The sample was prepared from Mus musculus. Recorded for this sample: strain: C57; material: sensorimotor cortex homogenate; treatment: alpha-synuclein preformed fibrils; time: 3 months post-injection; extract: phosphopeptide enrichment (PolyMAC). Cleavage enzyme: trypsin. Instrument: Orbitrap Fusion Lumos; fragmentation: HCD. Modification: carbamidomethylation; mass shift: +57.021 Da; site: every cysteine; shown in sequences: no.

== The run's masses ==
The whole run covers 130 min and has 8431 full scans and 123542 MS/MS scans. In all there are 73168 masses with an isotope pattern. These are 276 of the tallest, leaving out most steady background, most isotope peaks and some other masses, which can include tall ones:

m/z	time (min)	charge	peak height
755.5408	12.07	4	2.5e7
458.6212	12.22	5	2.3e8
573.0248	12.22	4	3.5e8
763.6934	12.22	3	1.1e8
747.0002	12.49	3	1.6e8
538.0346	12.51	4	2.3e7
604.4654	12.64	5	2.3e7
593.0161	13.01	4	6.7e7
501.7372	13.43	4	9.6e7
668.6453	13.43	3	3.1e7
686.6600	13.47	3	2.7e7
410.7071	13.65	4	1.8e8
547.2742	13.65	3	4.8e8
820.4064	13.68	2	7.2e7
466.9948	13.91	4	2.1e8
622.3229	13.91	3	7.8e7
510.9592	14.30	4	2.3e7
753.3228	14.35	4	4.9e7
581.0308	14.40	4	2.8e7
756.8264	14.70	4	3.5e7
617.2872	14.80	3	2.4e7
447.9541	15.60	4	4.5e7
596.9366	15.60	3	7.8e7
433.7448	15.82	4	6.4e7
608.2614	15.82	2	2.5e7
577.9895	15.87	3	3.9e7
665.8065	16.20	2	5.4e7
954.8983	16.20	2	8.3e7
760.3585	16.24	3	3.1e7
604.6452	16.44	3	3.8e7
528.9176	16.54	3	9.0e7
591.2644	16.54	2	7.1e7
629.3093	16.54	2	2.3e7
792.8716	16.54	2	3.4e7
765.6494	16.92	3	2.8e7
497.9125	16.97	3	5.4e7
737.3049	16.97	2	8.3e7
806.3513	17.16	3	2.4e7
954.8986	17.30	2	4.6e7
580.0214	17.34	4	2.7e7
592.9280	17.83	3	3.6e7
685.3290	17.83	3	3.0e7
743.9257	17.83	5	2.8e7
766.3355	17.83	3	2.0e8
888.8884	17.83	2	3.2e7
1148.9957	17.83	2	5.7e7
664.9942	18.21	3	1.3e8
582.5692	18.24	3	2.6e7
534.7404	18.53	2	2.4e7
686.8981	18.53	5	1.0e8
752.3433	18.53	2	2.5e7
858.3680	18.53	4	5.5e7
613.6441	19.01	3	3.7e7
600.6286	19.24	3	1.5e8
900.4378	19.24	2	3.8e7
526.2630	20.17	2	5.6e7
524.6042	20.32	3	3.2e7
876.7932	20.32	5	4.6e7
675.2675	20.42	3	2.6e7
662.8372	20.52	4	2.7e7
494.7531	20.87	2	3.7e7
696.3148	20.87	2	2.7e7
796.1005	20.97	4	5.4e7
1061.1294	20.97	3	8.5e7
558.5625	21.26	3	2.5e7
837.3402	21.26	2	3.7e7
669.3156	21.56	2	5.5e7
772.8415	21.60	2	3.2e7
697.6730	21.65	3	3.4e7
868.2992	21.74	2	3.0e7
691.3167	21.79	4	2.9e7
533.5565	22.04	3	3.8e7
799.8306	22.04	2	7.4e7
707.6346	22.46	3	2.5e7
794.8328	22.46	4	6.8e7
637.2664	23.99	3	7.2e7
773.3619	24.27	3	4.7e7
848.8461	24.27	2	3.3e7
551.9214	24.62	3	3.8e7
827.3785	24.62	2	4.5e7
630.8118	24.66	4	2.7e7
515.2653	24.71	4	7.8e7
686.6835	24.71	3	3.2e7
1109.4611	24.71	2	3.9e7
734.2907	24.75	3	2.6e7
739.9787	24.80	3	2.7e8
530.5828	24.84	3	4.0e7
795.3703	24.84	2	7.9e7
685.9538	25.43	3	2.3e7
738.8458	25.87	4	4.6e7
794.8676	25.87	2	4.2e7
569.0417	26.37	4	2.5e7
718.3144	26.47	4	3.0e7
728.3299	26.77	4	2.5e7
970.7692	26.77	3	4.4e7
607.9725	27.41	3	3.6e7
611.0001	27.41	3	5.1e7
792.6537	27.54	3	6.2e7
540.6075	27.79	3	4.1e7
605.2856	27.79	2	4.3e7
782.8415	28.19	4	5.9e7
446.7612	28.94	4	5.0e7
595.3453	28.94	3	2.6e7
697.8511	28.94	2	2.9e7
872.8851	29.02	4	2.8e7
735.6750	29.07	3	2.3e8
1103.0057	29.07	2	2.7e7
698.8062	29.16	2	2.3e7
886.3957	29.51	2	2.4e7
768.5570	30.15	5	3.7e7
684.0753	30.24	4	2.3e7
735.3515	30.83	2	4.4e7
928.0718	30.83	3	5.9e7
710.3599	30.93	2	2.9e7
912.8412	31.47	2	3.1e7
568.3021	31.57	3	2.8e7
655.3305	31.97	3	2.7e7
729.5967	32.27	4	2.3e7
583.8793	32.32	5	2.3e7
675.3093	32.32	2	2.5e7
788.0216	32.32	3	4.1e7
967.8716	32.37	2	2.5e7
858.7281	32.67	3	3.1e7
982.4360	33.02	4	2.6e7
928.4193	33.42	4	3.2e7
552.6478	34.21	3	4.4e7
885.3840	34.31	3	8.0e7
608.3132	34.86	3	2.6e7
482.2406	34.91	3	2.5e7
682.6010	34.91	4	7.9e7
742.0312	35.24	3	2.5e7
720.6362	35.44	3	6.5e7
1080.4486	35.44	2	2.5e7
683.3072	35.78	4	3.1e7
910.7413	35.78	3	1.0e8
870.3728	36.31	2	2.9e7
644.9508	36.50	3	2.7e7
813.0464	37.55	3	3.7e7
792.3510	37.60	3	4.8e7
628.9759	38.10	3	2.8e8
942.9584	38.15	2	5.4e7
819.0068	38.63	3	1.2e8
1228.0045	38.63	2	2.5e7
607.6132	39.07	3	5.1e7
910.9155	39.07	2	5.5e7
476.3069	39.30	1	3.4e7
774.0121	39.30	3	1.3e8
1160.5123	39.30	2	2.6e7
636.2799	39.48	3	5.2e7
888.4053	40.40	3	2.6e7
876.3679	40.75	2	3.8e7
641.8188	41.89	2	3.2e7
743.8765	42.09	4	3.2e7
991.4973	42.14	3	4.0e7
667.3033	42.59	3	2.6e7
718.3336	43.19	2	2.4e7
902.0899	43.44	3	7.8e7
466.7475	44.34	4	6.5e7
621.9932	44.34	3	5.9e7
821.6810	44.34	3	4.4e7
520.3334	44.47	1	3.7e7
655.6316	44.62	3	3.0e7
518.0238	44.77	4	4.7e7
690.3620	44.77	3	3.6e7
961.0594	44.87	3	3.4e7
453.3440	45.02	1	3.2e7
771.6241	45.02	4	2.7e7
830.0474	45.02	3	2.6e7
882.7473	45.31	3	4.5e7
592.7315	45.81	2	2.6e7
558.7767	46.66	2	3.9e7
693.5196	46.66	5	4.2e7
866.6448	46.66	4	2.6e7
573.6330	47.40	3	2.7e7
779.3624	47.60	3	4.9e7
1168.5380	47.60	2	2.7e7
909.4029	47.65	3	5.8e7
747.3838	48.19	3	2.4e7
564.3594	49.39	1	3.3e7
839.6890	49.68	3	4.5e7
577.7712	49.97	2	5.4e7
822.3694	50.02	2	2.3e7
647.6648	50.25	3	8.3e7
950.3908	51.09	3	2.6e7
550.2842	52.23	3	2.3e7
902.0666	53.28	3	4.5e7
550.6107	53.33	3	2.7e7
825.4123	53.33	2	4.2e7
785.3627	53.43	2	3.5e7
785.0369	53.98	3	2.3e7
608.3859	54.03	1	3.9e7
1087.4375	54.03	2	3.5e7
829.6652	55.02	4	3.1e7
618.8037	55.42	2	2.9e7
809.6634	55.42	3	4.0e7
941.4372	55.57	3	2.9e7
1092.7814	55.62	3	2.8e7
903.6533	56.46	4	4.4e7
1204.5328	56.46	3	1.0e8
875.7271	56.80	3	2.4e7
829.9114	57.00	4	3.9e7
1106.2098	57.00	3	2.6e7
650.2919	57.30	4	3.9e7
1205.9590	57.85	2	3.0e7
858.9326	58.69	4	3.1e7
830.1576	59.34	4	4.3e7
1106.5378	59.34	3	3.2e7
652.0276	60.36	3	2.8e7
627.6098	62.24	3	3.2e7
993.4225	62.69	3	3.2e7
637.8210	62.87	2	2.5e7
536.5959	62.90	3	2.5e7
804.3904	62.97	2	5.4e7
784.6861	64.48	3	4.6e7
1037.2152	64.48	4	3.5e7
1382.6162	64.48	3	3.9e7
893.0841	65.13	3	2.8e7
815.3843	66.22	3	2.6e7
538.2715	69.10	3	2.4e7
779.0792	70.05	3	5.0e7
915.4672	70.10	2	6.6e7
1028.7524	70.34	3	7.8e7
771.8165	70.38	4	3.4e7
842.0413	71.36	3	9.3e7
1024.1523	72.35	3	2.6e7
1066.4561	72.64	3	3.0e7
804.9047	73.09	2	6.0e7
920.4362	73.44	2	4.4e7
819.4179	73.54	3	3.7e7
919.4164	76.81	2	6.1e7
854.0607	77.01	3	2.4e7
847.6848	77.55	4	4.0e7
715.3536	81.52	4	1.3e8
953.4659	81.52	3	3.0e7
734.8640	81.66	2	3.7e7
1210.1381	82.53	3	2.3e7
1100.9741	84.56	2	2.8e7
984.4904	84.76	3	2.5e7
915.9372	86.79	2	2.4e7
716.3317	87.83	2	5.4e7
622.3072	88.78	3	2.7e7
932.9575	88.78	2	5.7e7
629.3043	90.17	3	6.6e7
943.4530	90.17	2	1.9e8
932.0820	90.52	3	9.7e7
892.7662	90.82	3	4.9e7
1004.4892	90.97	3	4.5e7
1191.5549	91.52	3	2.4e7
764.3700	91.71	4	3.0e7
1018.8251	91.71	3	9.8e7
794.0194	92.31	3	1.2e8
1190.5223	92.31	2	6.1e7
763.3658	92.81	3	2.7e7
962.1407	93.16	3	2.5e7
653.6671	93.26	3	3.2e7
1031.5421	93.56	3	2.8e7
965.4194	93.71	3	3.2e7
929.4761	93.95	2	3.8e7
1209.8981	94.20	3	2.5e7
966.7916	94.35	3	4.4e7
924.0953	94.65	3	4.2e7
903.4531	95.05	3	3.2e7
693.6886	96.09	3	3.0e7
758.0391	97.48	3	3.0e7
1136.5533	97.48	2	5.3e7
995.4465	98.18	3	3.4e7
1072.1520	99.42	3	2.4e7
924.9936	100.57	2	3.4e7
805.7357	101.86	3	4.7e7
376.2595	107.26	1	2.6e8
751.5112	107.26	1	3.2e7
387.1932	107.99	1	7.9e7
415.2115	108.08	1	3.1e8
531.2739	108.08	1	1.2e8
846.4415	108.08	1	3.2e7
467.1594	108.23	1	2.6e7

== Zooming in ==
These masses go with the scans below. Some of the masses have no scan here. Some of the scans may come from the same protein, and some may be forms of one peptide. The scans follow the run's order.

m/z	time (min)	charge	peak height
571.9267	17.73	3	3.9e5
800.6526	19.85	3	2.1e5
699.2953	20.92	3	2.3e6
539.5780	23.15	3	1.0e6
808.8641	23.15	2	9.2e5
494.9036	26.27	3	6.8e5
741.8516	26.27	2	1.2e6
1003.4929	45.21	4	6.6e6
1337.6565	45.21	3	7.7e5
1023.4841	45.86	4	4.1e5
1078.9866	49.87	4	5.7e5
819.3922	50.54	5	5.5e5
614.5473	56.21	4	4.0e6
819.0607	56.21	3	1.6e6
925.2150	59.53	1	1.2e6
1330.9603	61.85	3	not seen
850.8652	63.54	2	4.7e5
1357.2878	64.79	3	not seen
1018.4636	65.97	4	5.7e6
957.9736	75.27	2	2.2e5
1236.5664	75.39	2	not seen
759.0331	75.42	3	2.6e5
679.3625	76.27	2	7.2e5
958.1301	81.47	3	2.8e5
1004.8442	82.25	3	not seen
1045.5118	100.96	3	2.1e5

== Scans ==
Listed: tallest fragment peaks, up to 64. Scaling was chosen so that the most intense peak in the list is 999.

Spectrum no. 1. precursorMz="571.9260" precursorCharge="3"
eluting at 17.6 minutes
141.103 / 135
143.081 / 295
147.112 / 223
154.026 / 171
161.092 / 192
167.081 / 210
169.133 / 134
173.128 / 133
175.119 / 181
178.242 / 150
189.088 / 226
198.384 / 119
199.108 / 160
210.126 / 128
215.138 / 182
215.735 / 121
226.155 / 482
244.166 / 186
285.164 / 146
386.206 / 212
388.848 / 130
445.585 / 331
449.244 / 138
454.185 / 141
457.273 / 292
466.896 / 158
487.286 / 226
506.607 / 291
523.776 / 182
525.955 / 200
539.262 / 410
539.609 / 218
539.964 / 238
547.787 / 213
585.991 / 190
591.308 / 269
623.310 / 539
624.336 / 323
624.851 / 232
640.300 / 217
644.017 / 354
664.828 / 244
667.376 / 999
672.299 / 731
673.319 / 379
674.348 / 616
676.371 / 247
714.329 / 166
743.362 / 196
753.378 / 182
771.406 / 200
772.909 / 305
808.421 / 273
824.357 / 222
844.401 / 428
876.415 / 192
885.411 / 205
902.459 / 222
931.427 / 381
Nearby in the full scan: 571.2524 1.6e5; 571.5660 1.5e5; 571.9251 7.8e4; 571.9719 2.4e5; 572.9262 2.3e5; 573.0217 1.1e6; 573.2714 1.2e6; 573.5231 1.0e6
Sequence: AAQPKS(ph)LS(ph)PPQSQSK
P(correct): 0.50
Could also be: none of these (prob. 0.50)
Protein: BAR/IMD domain-containing adapter protein 2 (Baiap2, Q8BKX1), if the peptide is right
Explained peaks:
y1: 147.112
y4: 449.244
y6: 674.348
y7: 771.406
y7++: 386.206
b2: 143.081
y7-H2O: 753.378
y12-H3PO4++: 673.319
precursor-H3PO4+++: 539.262

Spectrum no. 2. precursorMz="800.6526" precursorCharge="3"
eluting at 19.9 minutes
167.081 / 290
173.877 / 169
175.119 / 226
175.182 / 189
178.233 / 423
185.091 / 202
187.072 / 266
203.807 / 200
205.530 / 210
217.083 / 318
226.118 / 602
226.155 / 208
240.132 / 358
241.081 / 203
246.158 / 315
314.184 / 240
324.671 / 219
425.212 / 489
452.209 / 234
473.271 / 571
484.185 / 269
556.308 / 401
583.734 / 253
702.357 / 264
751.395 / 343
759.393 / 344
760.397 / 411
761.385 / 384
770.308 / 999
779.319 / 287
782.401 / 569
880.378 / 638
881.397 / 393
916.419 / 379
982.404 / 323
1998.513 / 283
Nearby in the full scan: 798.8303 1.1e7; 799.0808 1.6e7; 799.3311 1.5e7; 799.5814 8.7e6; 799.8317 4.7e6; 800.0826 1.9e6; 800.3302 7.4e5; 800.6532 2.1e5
Sequence: no confident match

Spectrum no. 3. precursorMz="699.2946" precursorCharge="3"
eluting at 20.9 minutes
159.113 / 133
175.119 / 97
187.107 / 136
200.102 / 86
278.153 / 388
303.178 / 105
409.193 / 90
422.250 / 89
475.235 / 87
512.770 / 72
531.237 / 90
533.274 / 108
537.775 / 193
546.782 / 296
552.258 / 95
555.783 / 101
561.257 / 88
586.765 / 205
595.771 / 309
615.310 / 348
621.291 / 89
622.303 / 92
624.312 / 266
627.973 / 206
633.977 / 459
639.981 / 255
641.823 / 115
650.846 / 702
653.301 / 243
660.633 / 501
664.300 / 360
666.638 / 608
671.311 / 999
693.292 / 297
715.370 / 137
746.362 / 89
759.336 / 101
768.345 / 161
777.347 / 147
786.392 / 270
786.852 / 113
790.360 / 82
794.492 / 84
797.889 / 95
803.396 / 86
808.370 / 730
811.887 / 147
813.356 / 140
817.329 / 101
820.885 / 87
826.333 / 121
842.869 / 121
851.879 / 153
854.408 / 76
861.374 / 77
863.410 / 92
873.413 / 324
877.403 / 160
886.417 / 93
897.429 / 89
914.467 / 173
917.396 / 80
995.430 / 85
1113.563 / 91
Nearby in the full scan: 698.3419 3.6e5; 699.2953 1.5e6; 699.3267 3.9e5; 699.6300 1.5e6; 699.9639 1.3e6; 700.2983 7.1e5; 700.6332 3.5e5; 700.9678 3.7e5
Sequence: ENRTST(ph)PVRS(ph)PGGSTMMK
P(correct): 0.50
Could also be: ENRTS(ph)TPVRS(ph)PGGSTMMK (prob. 0.20); ENRT(ph)STPVRS(ph)PGGSTMMK (prob. 0.10); none of these (prob. 0.20)
Protein: Paralemmin-1 (Palm, Q9Z0P4)
Explained peaks (first sequence):
y2: 278.153
y3: 409.193
y8: 808.370
y12++: 664.300
b9++: 561.257
b11++: 693.292
y8-H2O: 790.360
y12-H3PO4++: 615.310
b6-H3PO4: 671.311
b9-H2O++: 552.258
b10-H3PO4++: 595.771
precursor-H3PO4+++: 666.638

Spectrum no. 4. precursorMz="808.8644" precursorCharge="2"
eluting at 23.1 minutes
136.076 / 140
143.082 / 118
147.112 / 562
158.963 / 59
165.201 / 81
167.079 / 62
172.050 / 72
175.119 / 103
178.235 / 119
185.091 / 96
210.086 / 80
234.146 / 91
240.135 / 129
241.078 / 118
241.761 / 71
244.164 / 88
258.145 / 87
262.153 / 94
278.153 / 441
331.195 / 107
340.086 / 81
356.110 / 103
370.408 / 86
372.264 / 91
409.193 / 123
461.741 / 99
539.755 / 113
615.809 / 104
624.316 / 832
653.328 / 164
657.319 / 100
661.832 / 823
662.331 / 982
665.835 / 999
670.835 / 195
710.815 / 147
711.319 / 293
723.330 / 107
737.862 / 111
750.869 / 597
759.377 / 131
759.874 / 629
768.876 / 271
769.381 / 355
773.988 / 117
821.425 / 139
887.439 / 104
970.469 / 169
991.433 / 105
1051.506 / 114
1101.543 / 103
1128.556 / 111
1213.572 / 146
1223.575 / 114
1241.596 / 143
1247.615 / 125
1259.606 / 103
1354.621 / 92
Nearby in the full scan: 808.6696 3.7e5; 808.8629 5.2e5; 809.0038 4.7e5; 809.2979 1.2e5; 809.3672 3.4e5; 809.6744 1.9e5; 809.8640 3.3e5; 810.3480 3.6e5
Sequence: TST(ph)PVRSPGGSTMMK
P(correct): 0.90
Could also be: T(ph)STPVRSPGGSTMMK (prob. 0.05)
Protein: Paralemmin-1 (Palm, Q9Z0P4)
Explained peaks (first sequence):
y1: 147.112
y2: 278.153
y3: 409.193
y7: 711.319
y10: 1051.506
y12: 1247.615
y12++: 624.316
y12-NH3++: 615.809
y13-H3PO4++: 665.835
b10-H3PO4++: 461.741
b13-H3PO4: 1241.596
precursor-H3PO4++: 759.874

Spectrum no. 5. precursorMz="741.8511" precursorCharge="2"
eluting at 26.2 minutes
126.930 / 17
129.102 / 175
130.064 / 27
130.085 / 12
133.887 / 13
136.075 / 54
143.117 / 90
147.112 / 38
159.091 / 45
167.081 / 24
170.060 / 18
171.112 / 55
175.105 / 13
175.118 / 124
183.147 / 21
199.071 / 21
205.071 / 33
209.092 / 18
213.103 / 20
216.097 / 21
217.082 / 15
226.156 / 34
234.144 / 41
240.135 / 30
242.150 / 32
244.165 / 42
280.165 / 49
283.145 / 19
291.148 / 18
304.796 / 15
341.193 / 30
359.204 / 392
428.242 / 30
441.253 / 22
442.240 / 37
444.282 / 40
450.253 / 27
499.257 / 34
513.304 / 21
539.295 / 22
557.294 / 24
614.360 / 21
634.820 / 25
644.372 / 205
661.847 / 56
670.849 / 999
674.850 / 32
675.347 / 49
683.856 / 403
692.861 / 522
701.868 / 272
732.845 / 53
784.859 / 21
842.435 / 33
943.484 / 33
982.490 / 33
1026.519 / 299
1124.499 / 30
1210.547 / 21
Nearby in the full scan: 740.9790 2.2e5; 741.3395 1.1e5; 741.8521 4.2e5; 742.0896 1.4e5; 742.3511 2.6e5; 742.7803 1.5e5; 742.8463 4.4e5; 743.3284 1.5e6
Sequence: GLAEDVTRTT(ph)PSR
P(correct): 0.99
Protein: Paralemmin-1 (Palm, Q9Z0P4)
Explained peaks:
y1: 175.118
y3: 359.204
b2: 171.112
b3: 242.150
b8: 842.435
b9: 943.484
b10: 1124.499
y3-H2O: 341.193
y4-H3PO4: 442.240
y8-H3PO4++: 450.253
b10-H3PO4: 1026.519
a2: 143.117
precursor-H3PO4++: 692.861
precursor-H2O++: 732.845

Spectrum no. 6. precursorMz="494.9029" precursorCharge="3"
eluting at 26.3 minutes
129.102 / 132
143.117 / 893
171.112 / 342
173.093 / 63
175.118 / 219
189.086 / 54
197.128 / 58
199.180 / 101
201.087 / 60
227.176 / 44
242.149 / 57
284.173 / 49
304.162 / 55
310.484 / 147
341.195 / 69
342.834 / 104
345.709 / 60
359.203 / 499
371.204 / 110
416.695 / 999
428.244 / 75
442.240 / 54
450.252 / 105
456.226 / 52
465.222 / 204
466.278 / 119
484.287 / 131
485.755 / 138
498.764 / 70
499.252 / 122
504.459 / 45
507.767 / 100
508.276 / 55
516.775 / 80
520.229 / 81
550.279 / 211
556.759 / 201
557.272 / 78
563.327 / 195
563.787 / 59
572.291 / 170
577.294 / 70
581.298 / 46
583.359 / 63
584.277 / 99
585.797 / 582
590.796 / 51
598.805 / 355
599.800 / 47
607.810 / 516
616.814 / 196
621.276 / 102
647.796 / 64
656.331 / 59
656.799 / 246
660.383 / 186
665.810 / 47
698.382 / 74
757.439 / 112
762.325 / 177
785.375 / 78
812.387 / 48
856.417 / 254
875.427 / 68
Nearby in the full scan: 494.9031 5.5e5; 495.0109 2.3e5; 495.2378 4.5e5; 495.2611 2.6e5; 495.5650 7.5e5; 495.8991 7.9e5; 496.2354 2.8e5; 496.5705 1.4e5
The same neutral mass as scan 5, in a different charge state and at about the same time. Shared peaks include that scan's b2, b3, y1 and y3.
Sequence: GLAEDVTRTT(ph)PSR
P(correct): 0.90
Protein: Paralemmin-1 (Palm, Q9Z0P4)
Explained peaks:
y1: 175.118
y3: 359.203
y9++: 556.759
y10++: 621.276
y11++: 656.799
b2: 171.112
b3: 242.149
y3-H2O: 341.195
y4-H3PO4: 442.240
y8-H3PO4++: 450.252
y9-H3PO4++: 507.767
y10-H3PO4++: 572.291
y11-H3PO4++: 607.810
y11-H2O++: 647.796
a2: 143.117

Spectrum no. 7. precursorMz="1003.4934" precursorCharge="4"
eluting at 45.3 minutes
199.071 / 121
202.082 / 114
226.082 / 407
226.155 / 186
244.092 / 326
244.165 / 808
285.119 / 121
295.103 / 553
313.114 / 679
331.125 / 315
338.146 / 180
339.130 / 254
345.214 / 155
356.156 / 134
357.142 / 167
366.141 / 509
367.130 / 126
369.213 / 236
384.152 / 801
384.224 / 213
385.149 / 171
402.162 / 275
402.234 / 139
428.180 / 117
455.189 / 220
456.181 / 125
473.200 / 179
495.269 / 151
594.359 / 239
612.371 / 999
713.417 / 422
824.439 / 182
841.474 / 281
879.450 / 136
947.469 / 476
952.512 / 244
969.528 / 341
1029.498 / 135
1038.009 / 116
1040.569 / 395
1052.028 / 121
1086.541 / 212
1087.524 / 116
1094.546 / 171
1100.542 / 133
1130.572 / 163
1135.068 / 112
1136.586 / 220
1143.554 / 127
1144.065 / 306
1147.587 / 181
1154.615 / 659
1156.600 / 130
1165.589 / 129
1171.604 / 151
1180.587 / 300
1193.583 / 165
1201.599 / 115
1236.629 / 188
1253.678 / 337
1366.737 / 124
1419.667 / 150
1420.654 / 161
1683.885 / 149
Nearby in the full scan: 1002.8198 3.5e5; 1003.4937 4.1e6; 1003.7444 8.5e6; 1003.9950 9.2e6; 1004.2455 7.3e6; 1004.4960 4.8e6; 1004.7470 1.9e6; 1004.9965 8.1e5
Sequence: ENSAAPS(ph)PGRPQSASPAKEEQKSETLVNAQQTPLGTPK
P(correct): 0.40
Could also be: ENSAAPSPGRPQSAS(ph)PAKEEQKSETLVNAQQTPLGTPK (prob. 0.30); ENSAAPSPGRPQS(ph)ASPAKEEQKSETLVNAQQTPLGTPK (prob. 0.15); none of these (prob. 0.15)
Protein: Paralemmin-1 (Palm, Q9Z0P4)
Explained peaks (first sequence):
y2: 244.165
y3: 345.214
y4: 402.234
y6: 612.371
y7: 713.417
y8: 841.474
y9: 969.528
y10: 1040.569
y11: 1154.615
y12: 1253.678
y16: 1683.885
b2: 244.092
b3: 331.125
b4: 402.162
b5: 473.200
y2-H2O: 226.155
y4-H2O: 384.224
y6-H2O: 594.359
y9-NH3: 952.512
b2-H2O: 226.082
b3-H2O: 313.114
b4-H2O: 384.152
b5-H2O: 455.189
b15-H3PO4: 1419.667
b27-NH3++: 1420.654
int. NS: 202.082
int. TPLG: 369.213

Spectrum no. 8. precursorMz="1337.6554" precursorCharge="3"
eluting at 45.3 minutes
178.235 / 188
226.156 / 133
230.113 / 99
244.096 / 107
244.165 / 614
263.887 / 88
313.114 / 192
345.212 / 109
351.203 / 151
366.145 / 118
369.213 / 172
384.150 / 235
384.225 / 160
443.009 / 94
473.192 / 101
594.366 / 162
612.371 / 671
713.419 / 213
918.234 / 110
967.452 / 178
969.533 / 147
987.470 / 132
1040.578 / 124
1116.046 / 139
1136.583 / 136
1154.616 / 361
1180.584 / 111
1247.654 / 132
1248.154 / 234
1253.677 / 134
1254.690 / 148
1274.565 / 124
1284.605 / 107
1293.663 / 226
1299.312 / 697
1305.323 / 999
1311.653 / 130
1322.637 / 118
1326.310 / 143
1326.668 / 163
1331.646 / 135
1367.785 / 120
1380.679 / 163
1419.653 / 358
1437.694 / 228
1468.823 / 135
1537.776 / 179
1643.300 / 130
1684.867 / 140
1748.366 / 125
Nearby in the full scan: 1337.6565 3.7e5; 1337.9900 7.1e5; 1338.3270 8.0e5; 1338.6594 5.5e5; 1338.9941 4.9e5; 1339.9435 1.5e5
Sequence: ENSAAPSPGRPQSAS(ph)PAKEEQKSETLVNAQQTPLGTPK
P(correct): 0.60
Could also be: ENSAAPSPGRPQS(ph)ASPAKEEQKSETLVNAQQTPLGTPK (prob. 0.15); ENSAAPS(ph)PGRPQSASPAKEEQKSETLVNAQQTPLGTPK (prob. 0.10)
Protein: Paralemmin-1 (Palm, Q9Z0P4)
Explained peaks (first sequence):
y2: 244.165
y3: 345.212
y6: 612.371
y7: 713.419
y9: 969.533
y10: 1040.578
y11: 1154.616
y12: 1253.677
y23++: 1247.654
b2: 244.096
b5: 473.192
b10: 967.452
y2-H2O: 226.156
y4-H2O: 384.225
y6-H2O: 594.366
y11-H2O: 1136.583
y24-NH3++: 1322.637
b3-H2O: 313.114
b4-H2O: 384.150
b15-H3PO4: 1419.653
b20-H3PO4++: 987.470
precursor-H2O+++: 1331.646
int. QT: 230.113
int. TPLG: 369.213
y23++ M+1: 1248.154
y12 M+1: 1254.690

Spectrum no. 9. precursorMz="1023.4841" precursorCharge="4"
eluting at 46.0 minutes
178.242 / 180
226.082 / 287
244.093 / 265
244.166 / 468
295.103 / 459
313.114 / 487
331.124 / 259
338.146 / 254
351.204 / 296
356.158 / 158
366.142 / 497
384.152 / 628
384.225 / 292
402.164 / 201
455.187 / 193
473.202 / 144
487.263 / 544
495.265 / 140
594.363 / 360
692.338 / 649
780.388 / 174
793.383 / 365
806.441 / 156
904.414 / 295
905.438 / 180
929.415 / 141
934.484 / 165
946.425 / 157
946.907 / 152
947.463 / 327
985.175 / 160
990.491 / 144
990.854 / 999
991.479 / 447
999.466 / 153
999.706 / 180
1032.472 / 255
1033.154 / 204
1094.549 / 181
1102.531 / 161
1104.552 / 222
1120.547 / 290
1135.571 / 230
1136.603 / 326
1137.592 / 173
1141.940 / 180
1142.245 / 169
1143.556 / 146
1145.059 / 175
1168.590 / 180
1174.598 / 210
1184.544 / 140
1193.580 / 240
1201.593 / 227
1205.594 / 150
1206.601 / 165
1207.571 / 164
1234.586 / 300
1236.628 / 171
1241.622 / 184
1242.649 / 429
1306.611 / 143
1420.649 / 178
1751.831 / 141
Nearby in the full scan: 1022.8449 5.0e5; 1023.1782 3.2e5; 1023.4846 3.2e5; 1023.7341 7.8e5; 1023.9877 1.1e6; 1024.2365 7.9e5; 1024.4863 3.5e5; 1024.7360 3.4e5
Sequence: ENSAAPS(ph)PGRPQSASPAKEEQKSETLVNAQQTPLGT(ph)PK
P(correct): 0.30
Could also be: ENSAAPSPGRPQSAS(ph)PAKEEQKSETLVNAQQTPLGT(ph)PK (prob. 0.30); ENSAAPSPGRPQS(ph)ASPAKEEQKSETLVNAQQTPLGT(ph)PK (prob. 0.10); ENSAAPSPGRPQSASPAKEEQKS(ph)ETLVNAQQTPLGT(ph)PK (prob. 0.10); none of these (prob. 0.20)
Protein: Paralemmin-1 (Palm, Q9Z0P4), if the peptide is right
Explained peaks (first sequence):
y2: 244.166
y6: 692.338
y7: 793.383
y10: 1120.547
y11: 1234.586
b2: 244.093
b3: 331.124
b4: 402.164
b5: 473.202
y4-H3PO4: 384.225
y6-H3PO4: 594.363
y8-NH3: 904.414
y9-NH3: 1032.472
y10-H2O: 1102.531
y11-H3PO4: 1136.603
b2-H2O: 226.082
b3-H2O: 313.114
b4-H2O: 384.152
b5-H2O: 455.187
b27-NH3++: 1420.649

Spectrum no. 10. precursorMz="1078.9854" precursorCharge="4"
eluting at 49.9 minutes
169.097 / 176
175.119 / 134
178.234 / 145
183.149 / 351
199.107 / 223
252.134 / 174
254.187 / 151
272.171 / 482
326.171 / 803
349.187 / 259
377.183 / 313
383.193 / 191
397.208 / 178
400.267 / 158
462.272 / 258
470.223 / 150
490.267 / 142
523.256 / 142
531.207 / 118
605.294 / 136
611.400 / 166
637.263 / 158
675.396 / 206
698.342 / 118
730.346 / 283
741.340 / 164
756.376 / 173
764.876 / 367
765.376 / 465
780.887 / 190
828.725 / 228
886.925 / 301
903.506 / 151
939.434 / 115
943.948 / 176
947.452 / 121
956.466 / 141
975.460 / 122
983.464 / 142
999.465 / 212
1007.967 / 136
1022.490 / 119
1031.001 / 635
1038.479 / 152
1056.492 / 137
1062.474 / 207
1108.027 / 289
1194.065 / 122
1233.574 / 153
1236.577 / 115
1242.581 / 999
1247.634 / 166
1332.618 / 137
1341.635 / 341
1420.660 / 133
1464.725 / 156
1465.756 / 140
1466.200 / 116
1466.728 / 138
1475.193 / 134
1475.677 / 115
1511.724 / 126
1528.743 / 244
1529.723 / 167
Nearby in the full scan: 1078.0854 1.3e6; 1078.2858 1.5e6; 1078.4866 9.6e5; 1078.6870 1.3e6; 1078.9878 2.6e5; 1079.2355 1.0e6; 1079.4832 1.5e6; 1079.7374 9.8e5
Sequence: EPAPLNGS(ph)AAELPATKEENQTGPTTTPS(ph)DTQDLDM(ox)KKPR selected as M+1
P(correct): 0.30
Could also be: EPAPLNGSAAELPAT(ph)KEENQTGPTTTPS(ph)DTQDLDM(ox)KKPR selected as M+1 (prob. 0.05); EPAPLN(deam)GSAAELPAT(ph)KEENQTGPTTT(ph)PSDTQDLDM(ox)KKPR (prob. 0.05); EPAPLNGSAAELPATKEENQTGPTTT(ph)PS(ph)DTQDLDM(ox)KKPR selected as M+1 (prob. 0.05); none of these (prob. 0.55)
Protein: Paralemmin-1 (Palm, Q9Z0P4), if the peptide is right
Explained peaks (first sequence):
y1: 175.119
y2: 272.171
y3: 400.267
y5: 675.396
y7: 903.506
y10: 1247.634
y5-CH4SO: 611.400
y13-H3PO4: 1528.743
y13-H3PO4++: 764.876
y20-H3PO4++: 1108.027
b4-H2O: 377.183
b5-H2O: 490.267
b6-NH3: 605.294
a2: 199.107
y13-H3PO4++ M+1: 765.376

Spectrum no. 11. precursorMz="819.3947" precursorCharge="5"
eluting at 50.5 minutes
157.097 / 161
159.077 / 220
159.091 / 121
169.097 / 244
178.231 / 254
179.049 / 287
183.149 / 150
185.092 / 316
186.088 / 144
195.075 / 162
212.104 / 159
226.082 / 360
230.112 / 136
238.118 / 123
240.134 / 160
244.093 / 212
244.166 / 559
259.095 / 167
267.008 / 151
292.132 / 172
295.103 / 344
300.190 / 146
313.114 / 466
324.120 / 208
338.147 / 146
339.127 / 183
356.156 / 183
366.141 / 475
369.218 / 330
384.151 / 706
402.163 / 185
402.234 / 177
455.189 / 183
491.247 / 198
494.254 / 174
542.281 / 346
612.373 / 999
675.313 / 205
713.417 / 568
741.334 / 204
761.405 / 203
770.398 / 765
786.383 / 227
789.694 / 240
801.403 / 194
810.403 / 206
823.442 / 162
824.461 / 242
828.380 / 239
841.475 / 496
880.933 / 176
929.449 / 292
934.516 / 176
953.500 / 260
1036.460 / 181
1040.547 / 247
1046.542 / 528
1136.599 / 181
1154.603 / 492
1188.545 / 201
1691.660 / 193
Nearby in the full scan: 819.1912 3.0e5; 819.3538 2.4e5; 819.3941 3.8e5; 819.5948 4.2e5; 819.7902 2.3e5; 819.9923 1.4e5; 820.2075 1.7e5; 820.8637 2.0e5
Sequence: ENSAAPS(ph)PGRPQSAS(ph)PAKEEQKSETLVNAQQTPLGTPK selected as M+2
P(correct): 0.15
Could also be: ENSAAPS(ph)PGRPQSASPAKEEQKS(ph)ETLVNAQQTPLGTPK selected as M+2 (prob. 0.10); ENSAAPSPGRPQSAS(ph)PAKEEQKS(ph)ETLVNAQQTPLGTPK selected as M+2 (prob. 0.10); ENSAAPS(ph)PGRPQSASPAKEEQKSET(ph)LVNAQQTPLGTPK selected as M+2 (prob. 0.05); none of these (prob. 0.60)
Protein: Paralemmin-1 (Palm, Q9Z0P4), if the peptide is right
Explained peaks (first sequence):
y2: 244.166
y4: 402.234
y6: 612.373
y7: 713.417
y8: 841.475
y11: 1154.603
b2: 244.093
b4: 402.163
y8-NH3: 824.461
y11-H2O: 1136.599
b2-H2O: 226.082
b3-H2O: 313.114
b4-H2O: 384.151
b5-H2O: 455.189
int. SAA-H2O: 212.104
int. SAA: 230.112
int. AAP: 240.134

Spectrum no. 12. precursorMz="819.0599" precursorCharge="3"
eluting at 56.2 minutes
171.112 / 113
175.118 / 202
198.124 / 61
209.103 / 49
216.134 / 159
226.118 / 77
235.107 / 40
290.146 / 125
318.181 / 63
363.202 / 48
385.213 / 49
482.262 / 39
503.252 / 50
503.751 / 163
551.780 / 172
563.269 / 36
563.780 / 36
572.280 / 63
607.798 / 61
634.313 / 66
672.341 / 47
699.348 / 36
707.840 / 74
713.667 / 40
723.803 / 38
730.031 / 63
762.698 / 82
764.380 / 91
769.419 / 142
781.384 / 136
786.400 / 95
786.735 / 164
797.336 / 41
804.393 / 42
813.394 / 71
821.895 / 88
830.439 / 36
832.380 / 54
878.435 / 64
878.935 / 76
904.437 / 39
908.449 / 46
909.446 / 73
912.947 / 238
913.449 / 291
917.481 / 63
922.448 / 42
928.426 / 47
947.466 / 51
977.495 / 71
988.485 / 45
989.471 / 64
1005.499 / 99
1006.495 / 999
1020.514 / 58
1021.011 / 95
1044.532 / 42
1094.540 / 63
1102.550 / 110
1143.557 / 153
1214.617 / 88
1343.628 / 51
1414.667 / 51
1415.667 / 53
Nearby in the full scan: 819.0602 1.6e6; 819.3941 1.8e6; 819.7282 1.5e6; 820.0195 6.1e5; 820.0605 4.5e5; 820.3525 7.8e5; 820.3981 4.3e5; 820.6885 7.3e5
Sequence: AVFSKS(ph)LDIAEAHPQFSKEDR
P(correct): 0.90
Could also be: AVFS(ph)KSLDIAEAHPQFSKEDR (prob. 0.05)
Protein: BR serine/threonine kinase 2 (Brsk2, G3UWV4)
Explained peaks (first sequence):
y1: 175.118
y2: 290.146
y5: 634.313
y6: 781.384
y7: 909.446
y8: 1006.495
y8++: 503.751
y9: 1143.557
y9++: 572.280
y10++: 607.798
y11: 1343.628
y12: 1414.667
y12++: 707.840
y13++: 764.380
y14++: 821.895
y15++: 878.435
b2: 171.112
b3: 318.181
b7: 813.394
b8: 928.426
y8-H2O: 988.485
y8-NH3: 989.471
y9-H2O++: 563.269
y16-H3PO4++: 912.947
y18-H3PO4++: 1020.514
b8-H3PO4: 830.439
b10-H2O: 1094.540
precursor-H3PO4+++: 786.400
int. PQ-CO: 198.124
int. AH: 209.103
int. SK: 216.134
int. PQ: 226.118
int. FS: 235.107
int. FSK: 363.202
precursor-H3PO4+++ M+1: 786.735
y15++ M+1: 878.935
y16-H3PO4++ M+1: 913.449
y18-H3PO4++ M+1: 1021.011
y12 M+1: 1415.667

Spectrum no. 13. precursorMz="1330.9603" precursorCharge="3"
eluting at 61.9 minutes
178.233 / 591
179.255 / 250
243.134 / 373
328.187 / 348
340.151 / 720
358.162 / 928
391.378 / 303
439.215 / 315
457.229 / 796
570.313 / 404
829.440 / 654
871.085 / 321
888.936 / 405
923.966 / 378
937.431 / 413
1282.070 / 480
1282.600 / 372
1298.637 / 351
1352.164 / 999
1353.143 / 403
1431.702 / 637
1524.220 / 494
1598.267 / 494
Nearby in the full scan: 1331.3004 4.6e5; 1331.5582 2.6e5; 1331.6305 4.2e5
Sequence: EIDVLEFGESAPAASKEN(deam)SAAPS(ph)PGRPQSASPAKEEQK
P(correct): 0.40
Could also be: EIDVLEFGESAPAASKENSAAPS(ph)PGRPQ(deam)SASPAKEEQK (prob. 0.10); EIDVLEFGESAPAASKENSAAPSPGRPQSAS(ph)PAKEEQK selected as M+1 (prob. 0.05); none of these (prob. 0.45)
Protein: Paralemmin-1 (Palm, Q9Z0P4), if the peptide is right
Explained peaks (first sequence):
y7: 829.440
b2: 243.134
b3: 358.162
b4: 457.229
b5: 570.313
y18-H3PO4++: 923.966
y27-H3PO4++: 1352.164
b3-H2O: 340.151
b4-H2O: 439.215
int. IDV: 328.187

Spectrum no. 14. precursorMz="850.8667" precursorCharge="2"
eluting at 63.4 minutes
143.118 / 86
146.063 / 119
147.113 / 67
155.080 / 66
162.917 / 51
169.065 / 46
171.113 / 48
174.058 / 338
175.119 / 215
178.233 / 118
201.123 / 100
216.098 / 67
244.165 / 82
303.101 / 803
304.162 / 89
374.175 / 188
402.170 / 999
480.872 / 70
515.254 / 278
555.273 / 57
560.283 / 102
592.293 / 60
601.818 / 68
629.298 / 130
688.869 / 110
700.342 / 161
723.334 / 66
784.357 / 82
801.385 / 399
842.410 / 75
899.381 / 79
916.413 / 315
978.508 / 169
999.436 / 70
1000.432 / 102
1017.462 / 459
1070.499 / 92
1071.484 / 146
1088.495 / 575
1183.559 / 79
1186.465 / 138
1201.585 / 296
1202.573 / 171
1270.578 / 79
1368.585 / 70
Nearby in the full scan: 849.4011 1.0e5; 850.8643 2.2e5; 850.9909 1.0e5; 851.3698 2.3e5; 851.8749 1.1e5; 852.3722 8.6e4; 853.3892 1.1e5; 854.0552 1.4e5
Sequence: (ac)-MEVLATDTAS(ph)QQER
P(correct): 0.99
Protein: Paralemmin-1 (Palm, Q9Z0P4)
Explained peaks:
y1: 175.119
y2: 304.162
y4: 560.283
y10: 1186.465
b1: 174.058
b2: 303.101
b3: 402.170
b4: 515.254
y5-H3PO4: 629.298
y6-H3PO4: 700.342
y7-H3PO4: 801.385
y8-H3PO4: 916.413
y9-H3PO4: 1017.462
y10-H3PO4: 1088.495
y11-H3PO4: 1201.585
b7-H2O: 784.357
a1: 146.063
a3: 374.175

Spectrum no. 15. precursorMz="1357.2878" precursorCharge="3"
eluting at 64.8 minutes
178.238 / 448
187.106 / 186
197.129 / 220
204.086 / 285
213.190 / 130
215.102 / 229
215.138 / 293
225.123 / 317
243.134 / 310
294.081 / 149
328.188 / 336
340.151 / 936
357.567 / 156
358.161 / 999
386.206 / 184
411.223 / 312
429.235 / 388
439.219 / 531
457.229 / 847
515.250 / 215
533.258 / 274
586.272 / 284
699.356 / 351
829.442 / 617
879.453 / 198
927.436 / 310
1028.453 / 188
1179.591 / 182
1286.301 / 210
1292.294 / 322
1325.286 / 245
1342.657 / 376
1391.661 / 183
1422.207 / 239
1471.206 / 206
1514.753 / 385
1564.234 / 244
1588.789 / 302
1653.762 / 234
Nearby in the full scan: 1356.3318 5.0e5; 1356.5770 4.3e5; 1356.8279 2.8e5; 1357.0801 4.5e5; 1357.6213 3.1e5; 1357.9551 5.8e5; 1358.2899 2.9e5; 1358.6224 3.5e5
Sequence: EIDVLEFGESAPAASKENSAAPS(ph)PGRPQSAS(ph)PAKEEQK
P(correct): 0.25
Could also be: EIDVLEFGESAPAAS(ph)KENSAAPSPGRPQSAS(ph)PAKEEQK (prob. 0.05); EIDVLEFGESAPAASKENS(ph)AAPSPGRPQSAS(ph)PAKEEQK (prob. 0.05); EIDVLEFGESAPAASKENSAAPSPGRPQS(ph)AS(ph)PAKEEQK (prob. 0.05); none of these (prob. 0.60)
Protein: Paralemmin-1 (Palm, Q9Z0P4), if the peptide is right
Explained peaks (first sequence):
y4: 533.258
y7: 829.442
b2: 243.134
b3: 358.161
b4: 457.229
b6: 699.356
y3-H2O: 386.206
y4-H2O: 515.250
y27-H3PO4++: 1391.661
b2-H2O: 225.123
b3-H2O: 340.151
b4-H2O: 439.219
a2: 215.138
a4: 429.235
int. DV-CO: 187.106
int. DV: 215.102
int. IDV: 328.188

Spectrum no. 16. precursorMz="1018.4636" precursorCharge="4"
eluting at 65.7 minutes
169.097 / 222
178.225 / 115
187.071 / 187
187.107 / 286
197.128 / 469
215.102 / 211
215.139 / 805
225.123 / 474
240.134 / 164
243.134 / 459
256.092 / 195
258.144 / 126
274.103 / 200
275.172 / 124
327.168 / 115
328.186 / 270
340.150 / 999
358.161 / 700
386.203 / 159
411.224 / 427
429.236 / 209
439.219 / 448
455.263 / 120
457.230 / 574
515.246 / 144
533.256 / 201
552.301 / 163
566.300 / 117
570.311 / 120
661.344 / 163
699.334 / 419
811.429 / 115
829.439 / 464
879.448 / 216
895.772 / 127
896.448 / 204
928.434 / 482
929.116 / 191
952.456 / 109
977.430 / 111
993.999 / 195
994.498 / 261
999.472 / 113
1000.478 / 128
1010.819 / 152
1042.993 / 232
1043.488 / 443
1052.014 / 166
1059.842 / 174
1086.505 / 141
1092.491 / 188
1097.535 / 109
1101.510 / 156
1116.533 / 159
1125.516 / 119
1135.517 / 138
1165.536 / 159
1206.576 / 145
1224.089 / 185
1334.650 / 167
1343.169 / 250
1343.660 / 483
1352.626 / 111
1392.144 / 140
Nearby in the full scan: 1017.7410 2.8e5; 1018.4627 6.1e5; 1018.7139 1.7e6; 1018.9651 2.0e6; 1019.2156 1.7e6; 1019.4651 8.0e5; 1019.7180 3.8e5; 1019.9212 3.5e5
Sequence: EIDVLEFGESAPAASKENSAAPS(ph)PGRPQSAS(ph)PAKEEQK selected as M+1
P(correct): 0.65
Could also be: EIDVLEFGESAPAASKENSAAPSPGRPQS(ph)AS(ph)PAKEEQK selected as M+1 (prob. 0.15); EIDVLEFGESAPAASKENSAAPS(ph)PGRPQS(ph)ASPAKEEQK selected as M+1 (prob. 0.10)
Protein: Paralemmin-1 (Palm, Q9Z0P4)
Explained peaks (first sequence):
y2: 275.172
y4: 533.256
y5: 661.344
y7: 829.439
y17++: 977.430
y26++: 1392.144
y26+++: 928.434
b2: 243.134
b3: 358.161
b4: 457.230
b5: 570.311
y2-NH3: 258.144
y3-H2O: 386.203
y4-H2O: 515.246
y7-H2O: 811.429
y19-H3PO4++: 999.472
y20-H3PO4++: 1042.993
b2-H2O: 225.123
b3-H2O: 340.150
b4-H2O: 439.219
b5-H2O: 552.301
b10-H2O: 1101.510
a2: 215.139
a4: 429.236
int. AP: 169.097
int. GE: 187.071
int. DV-CO: 187.107
int. DV: 215.102
int. APA: 240.134
int. GES-H2O: 256.092
int. GES: 274.103
int. SAPA: 327.168
int. IDV: 328.186
int. PAASK: 455.263
y20-H3PO4++ M+1: 1043.488

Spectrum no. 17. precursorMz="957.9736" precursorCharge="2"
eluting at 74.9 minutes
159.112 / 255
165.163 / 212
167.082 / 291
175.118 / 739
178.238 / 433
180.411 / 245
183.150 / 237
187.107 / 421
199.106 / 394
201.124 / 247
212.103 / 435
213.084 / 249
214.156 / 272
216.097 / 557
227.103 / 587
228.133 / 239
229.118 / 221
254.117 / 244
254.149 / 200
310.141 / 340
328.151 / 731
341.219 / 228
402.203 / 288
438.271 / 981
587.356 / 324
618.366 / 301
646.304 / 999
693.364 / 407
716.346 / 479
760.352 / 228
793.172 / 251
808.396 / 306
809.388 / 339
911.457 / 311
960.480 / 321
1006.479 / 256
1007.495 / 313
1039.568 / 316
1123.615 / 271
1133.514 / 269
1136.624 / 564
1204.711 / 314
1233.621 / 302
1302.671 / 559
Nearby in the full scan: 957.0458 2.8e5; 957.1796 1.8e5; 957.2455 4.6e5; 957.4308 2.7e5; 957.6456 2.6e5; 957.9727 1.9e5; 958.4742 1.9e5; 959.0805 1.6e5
Sequence: SVSQLPS(ph)PPLLPT(ph)PPPK
P(correct): 0.98
Protein: Phosphatase and actin regulator 3 (Phactr3, Q8BYK5)
Explained peaks:
y3: 341.219
y4: 438.271
y6: 716.346
y9: 1039.568
y10: 1136.624
b2: 187.107
b4: 402.203
y6-H3PO4: 618.366
a2: 159.112

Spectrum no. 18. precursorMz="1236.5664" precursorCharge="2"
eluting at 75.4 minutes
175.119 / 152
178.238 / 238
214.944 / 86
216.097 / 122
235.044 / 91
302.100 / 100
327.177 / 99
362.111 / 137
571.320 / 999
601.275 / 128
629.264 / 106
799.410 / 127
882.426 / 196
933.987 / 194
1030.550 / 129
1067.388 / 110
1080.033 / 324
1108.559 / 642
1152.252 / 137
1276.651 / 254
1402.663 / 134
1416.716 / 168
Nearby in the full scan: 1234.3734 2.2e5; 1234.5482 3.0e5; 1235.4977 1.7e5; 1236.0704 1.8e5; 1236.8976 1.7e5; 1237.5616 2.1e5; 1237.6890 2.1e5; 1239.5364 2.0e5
Sequence: SQPPS(ph)PGLIAS(ph)PAPPDLDPEAVR selected as M+1
P(correct): 0.85
Could also be: none of these (prob. 0.15)
Protein: Rootletin (Crocc, Q8CJ40)
Explained peaks:
y1: 175.119
y5: 571.320
y10: 1108.559
y12: 1276.651
b2: 216.097
y14-H3PO4: 1416.716
int. PPS(ph): 362.111
int. PPS(ph)PGL: 629.264

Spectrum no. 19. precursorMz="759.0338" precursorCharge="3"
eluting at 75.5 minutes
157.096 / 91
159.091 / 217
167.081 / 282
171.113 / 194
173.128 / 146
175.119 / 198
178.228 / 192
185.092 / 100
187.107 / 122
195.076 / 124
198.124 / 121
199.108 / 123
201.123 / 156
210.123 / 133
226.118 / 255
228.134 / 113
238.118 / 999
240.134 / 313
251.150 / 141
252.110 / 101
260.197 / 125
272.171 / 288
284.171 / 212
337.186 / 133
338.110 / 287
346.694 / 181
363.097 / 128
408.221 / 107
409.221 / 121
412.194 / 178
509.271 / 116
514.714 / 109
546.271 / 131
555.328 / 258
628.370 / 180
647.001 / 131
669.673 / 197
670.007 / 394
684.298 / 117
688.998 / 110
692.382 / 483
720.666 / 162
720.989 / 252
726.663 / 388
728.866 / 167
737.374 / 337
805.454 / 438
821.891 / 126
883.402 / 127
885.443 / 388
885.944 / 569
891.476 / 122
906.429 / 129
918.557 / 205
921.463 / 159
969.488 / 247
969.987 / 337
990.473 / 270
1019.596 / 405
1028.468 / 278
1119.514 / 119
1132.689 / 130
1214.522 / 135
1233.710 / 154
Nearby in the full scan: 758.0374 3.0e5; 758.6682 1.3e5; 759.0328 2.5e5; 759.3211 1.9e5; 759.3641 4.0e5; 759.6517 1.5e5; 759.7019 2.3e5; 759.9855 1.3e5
Sequence: GLS(ph)PACSDSSTLTLIHSALHK
P(correct): 0.99
Protein: Rootletin (Crocc, Q8CJ40)
Explained peaks:
y2: 284.171
y5: 555.328
y6: 692.382
y6++: 346.694
y8: 918.557
y9: 1019.596
y10: 1132.689
y16++: 885.443
y18++: 969.488
b2: 171.113
b3: 338.110
b3-H3PO4: 240.134
b4-H3PO4: 337.186
b5-H3PO4: 408.221
int. CSD: 363.097
int. IHSA: 409.221
y16++ M+1: 885.944
y18++ M+1: 969.987

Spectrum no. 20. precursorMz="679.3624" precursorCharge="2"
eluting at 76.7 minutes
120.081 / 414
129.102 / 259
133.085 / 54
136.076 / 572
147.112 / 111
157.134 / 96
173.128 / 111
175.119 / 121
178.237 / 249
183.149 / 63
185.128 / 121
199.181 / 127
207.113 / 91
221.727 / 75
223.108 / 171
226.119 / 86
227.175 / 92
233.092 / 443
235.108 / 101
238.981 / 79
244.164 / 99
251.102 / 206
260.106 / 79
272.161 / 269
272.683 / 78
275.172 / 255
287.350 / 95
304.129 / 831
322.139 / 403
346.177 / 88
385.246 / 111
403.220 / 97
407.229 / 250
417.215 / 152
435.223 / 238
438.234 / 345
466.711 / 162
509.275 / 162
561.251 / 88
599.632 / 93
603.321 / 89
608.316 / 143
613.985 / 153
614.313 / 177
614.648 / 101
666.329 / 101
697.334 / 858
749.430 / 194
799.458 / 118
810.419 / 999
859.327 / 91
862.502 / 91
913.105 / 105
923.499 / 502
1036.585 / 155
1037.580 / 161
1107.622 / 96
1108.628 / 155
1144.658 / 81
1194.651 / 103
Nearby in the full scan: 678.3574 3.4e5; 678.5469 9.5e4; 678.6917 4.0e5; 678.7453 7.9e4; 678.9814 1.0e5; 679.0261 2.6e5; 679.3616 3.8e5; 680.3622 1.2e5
Sequence: YSALIIGMAYGAK
P(correct): 0.99
Protein: ATP synthase F(0) complex subunit e, mitochondrial (Atp5me, Q06185)
Explained peaks:
y1: 147.112
y3: 275.172
y4: 438.234
y5: 509.275
y7: 697.334
y8: 810.419
y9: 923.499
y10: 1036.585
y11: 1107.622
y12: 1194.651
b2: 251.102
b3: 322.139
b4: 435.223
y1-H2O: 129.102
b2-H2O: 233.092
b3-H2O: 304.129
b4-H2O: 417.215
a2: 223.108
a4: 407.229
int. AL-CO: 157.134
int. AL: 185.128
int. LI-CO: 199.181
int. AY-CO: 207.113
int. LI: 227.175
int. AY: 235.108
int. GMA: 260.106
int. SAL: 272.161
int. SALI: 385.246
Y immonium: 136.076
y10 M+1: 1037.580

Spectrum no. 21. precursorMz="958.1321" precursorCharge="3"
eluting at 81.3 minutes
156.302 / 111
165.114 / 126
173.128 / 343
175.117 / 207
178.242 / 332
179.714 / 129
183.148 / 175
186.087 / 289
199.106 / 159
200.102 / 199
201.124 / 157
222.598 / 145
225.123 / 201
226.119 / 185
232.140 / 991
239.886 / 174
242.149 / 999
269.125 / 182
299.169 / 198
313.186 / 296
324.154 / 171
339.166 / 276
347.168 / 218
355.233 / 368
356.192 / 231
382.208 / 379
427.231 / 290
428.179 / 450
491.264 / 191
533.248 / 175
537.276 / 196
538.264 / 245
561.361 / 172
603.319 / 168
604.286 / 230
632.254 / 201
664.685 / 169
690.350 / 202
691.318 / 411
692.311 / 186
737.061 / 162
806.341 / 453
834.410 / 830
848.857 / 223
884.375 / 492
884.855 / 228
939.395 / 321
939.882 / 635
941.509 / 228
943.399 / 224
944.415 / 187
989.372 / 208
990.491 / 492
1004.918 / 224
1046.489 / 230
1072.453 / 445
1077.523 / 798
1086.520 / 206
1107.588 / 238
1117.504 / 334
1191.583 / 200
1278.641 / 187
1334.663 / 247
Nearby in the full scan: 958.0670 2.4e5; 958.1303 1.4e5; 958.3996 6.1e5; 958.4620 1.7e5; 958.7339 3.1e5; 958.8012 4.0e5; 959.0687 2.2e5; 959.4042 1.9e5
Sequence: IQIPDSQPQS(ph)PGPLGSLSGVGSSGGLSNR
P(correct): 0.70
Could also be: IQIPDS(ph)QPQSPGPLGSLSGVGSSGGLSNR (prob. 0.15)
Protein: WD repeat-containing protein 81 (Wdr81, Q5ND34)
Explained peaks (first sequence):
y1: 175.117
y6: 603.319
y7: 690.350
y9: 834.410
y11: 990.491
y12: 1077.523
y15: 1334.663
b2: 242.149
b3: 355.233
b2-NH3: 225.123
int. PDSQ: 428.179

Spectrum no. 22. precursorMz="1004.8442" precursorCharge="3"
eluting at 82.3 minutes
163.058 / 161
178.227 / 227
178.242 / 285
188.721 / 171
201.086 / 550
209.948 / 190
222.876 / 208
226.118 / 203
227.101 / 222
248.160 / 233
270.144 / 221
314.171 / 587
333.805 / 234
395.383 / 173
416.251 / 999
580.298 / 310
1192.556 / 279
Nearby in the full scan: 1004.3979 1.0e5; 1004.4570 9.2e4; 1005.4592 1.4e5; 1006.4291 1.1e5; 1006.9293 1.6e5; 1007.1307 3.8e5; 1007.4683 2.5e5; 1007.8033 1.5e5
Sequence: AELVVIEDAATPREPAPLNGS(ph)AAELPATK selected as M+2
P(correct): 0.30
Could also be: AELVVIEDAAT(ph)PREPAPLNGSAAELPATK selected as M+2 (prob. 0.25); AELVVIEDAAT(ph)PREPAPLN(deam)GSAAELPATK selected as M+1 (prob. 0.05); none of these (prob. 0.40)
Protein: Paralemmin-1 (Palm, Q9Z0P4), if the peptide is right
Explained peaks (first sequence):
y2: 248.160
y4: 416.251
b2: 201.086
b3: 314.171
int. EP: 227.101
int. ATP: 270.144

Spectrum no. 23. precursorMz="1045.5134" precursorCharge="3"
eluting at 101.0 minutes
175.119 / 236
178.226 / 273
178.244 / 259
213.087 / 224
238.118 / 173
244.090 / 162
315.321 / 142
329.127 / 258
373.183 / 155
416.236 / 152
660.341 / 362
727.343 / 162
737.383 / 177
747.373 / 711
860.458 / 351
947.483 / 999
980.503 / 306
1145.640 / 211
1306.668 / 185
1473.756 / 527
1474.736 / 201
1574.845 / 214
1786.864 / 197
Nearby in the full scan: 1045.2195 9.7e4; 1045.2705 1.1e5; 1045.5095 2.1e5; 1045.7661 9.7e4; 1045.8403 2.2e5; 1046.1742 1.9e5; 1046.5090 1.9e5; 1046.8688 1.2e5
Sequence: MGMEAVMALLEATPDTPACVVSLSGNQSVR
P(correct): 0.90
Protein: ATP-dependent 6-phosphofructokinase, liver type (Pfkl, P12382)
Explained peaks:
y1: 175.119
y6: 660.341
y7: 747.373
y8: 860.458
y9: 947.483
y11: 1145.640
y14: 1473.756
y14++: 737.383
y17: 1786.864
int. PD: 213.087
int. PAC: 329.127

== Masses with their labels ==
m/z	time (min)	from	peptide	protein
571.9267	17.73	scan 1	AAQPKS(ph)LS(ph)PPQSQSK (only a guess)	Baiap2, if the peptide is right
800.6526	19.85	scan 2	unlabelled	-
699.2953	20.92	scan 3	ENRTST(ph)PVRS(ph)PGGSTMMK (site uncertain)	Palm
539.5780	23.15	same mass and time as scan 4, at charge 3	TST(ph)PVRSPGGSTMMK (site uncertain)	Palm
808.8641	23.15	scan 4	TST(ph)PVRSPGGSTMMK (site uncertain)	Palm
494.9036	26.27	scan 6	GLAEDVTRTT(ph)PSR	Palm
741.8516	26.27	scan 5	GLAEDVTRTT(ph)PSR	Palm
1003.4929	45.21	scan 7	ENSAAPS(ph)PGRPQSASPAKEEQKSETLVNAQQTPLGTPK (site uncertain)	Palm
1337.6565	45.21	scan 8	ENSAAPSPGRPQSAS(ph)PAKEEQKSETLVNAQQTPLGTPK (site uncertain)	Palm
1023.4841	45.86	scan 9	ENSAAPS(ph)PGRPQSASPAKEEQKSETLVNAQQTPLGT(ph)PK (only a guess)	Palm, if the peptide is right
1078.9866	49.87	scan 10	EPAPLNGS(ph)AAELPATKEENQTGPTTTPS(ph)DTQDLDM(ox)KKPR selected as M+1 (only a guess)	Palm, if the peptide is right
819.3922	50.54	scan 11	ENSAAPS(ph)PGRPQSAS(ph)PAKEEQKSETLVNAQQTPLGTPK selected as M+2 (only a guess)	Palm, if the peptide is right
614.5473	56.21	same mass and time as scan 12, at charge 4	AVFSKS(ph)LDIAEAHPQFSKEDR (site uncertain)	Brsk2
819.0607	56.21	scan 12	AVFSKS(ph)LDIAEAHPQFSKEDR (site uncertain)	Brsk2
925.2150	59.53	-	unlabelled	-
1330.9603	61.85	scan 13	EIDVLEFGESAPAASKEN(deam)SAAPS(ph)PGRPQSASPAKEEQK (only a guess)	Palm, if the peptide is right
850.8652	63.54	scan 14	(ac)-MEVLATDTAS(ph)QQER	Palm
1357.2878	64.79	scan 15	EIDVLEFGESAPAASKENSAAPS(ph)PGRPQSAS(ph)PAKEEQK (only a guess)	Palm, if the peptide is right
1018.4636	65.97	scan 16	EIDVLEFGESAPAASKENSAAPS(ph)PGRPQSAS(ph)PAKEEQK selected as M+1 (site uncertain)	Palm
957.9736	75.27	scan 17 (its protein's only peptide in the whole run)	SVSQLPS(ph)PPLLPT(ph)PPPK	Phactr3 (rests on one peptide)
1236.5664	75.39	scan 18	SQPPS(ph)PGLIAS(ph)PAPPDLDPEAVR selected as M+1	Crocc
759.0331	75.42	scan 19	GLS(ph)PACSDSSTLTLIHSALHK	Crocc
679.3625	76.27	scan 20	YSALIIGMAYGAK	Atp5me
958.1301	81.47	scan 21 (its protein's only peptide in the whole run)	IQIPDSQPQS(ph)PGPLGSLSGVGSSGGLSNR (site uncertain)	Wdr81 (rests on one peptide)
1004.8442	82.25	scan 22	AELVVIEDAATPREPAPLNGS(ph)AAELPATK selected as M+2 (only a guess)	Palm, if the peptide is right
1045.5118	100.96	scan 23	MGMEAVMALLEATPDTPACVVSLSGNQSVR	Pfkl

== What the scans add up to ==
- Scans 3, 4, 5, 6, 7, 8, 14 and 16: 6 peptides of Paralemmin-1 (Palm, Q9Z0P4). These scans cover residues 1-14, 94-165 and 257-269 of its 383 residues. Scans 9, 10, 11, 13, 15 and 22 may belong here too.
- Scans 18 and 19: 2 peptides of Rootletin (Crocc, Q8CJ40). These scans cover residues 511-531 and 1479-1501 of its 2009 residues.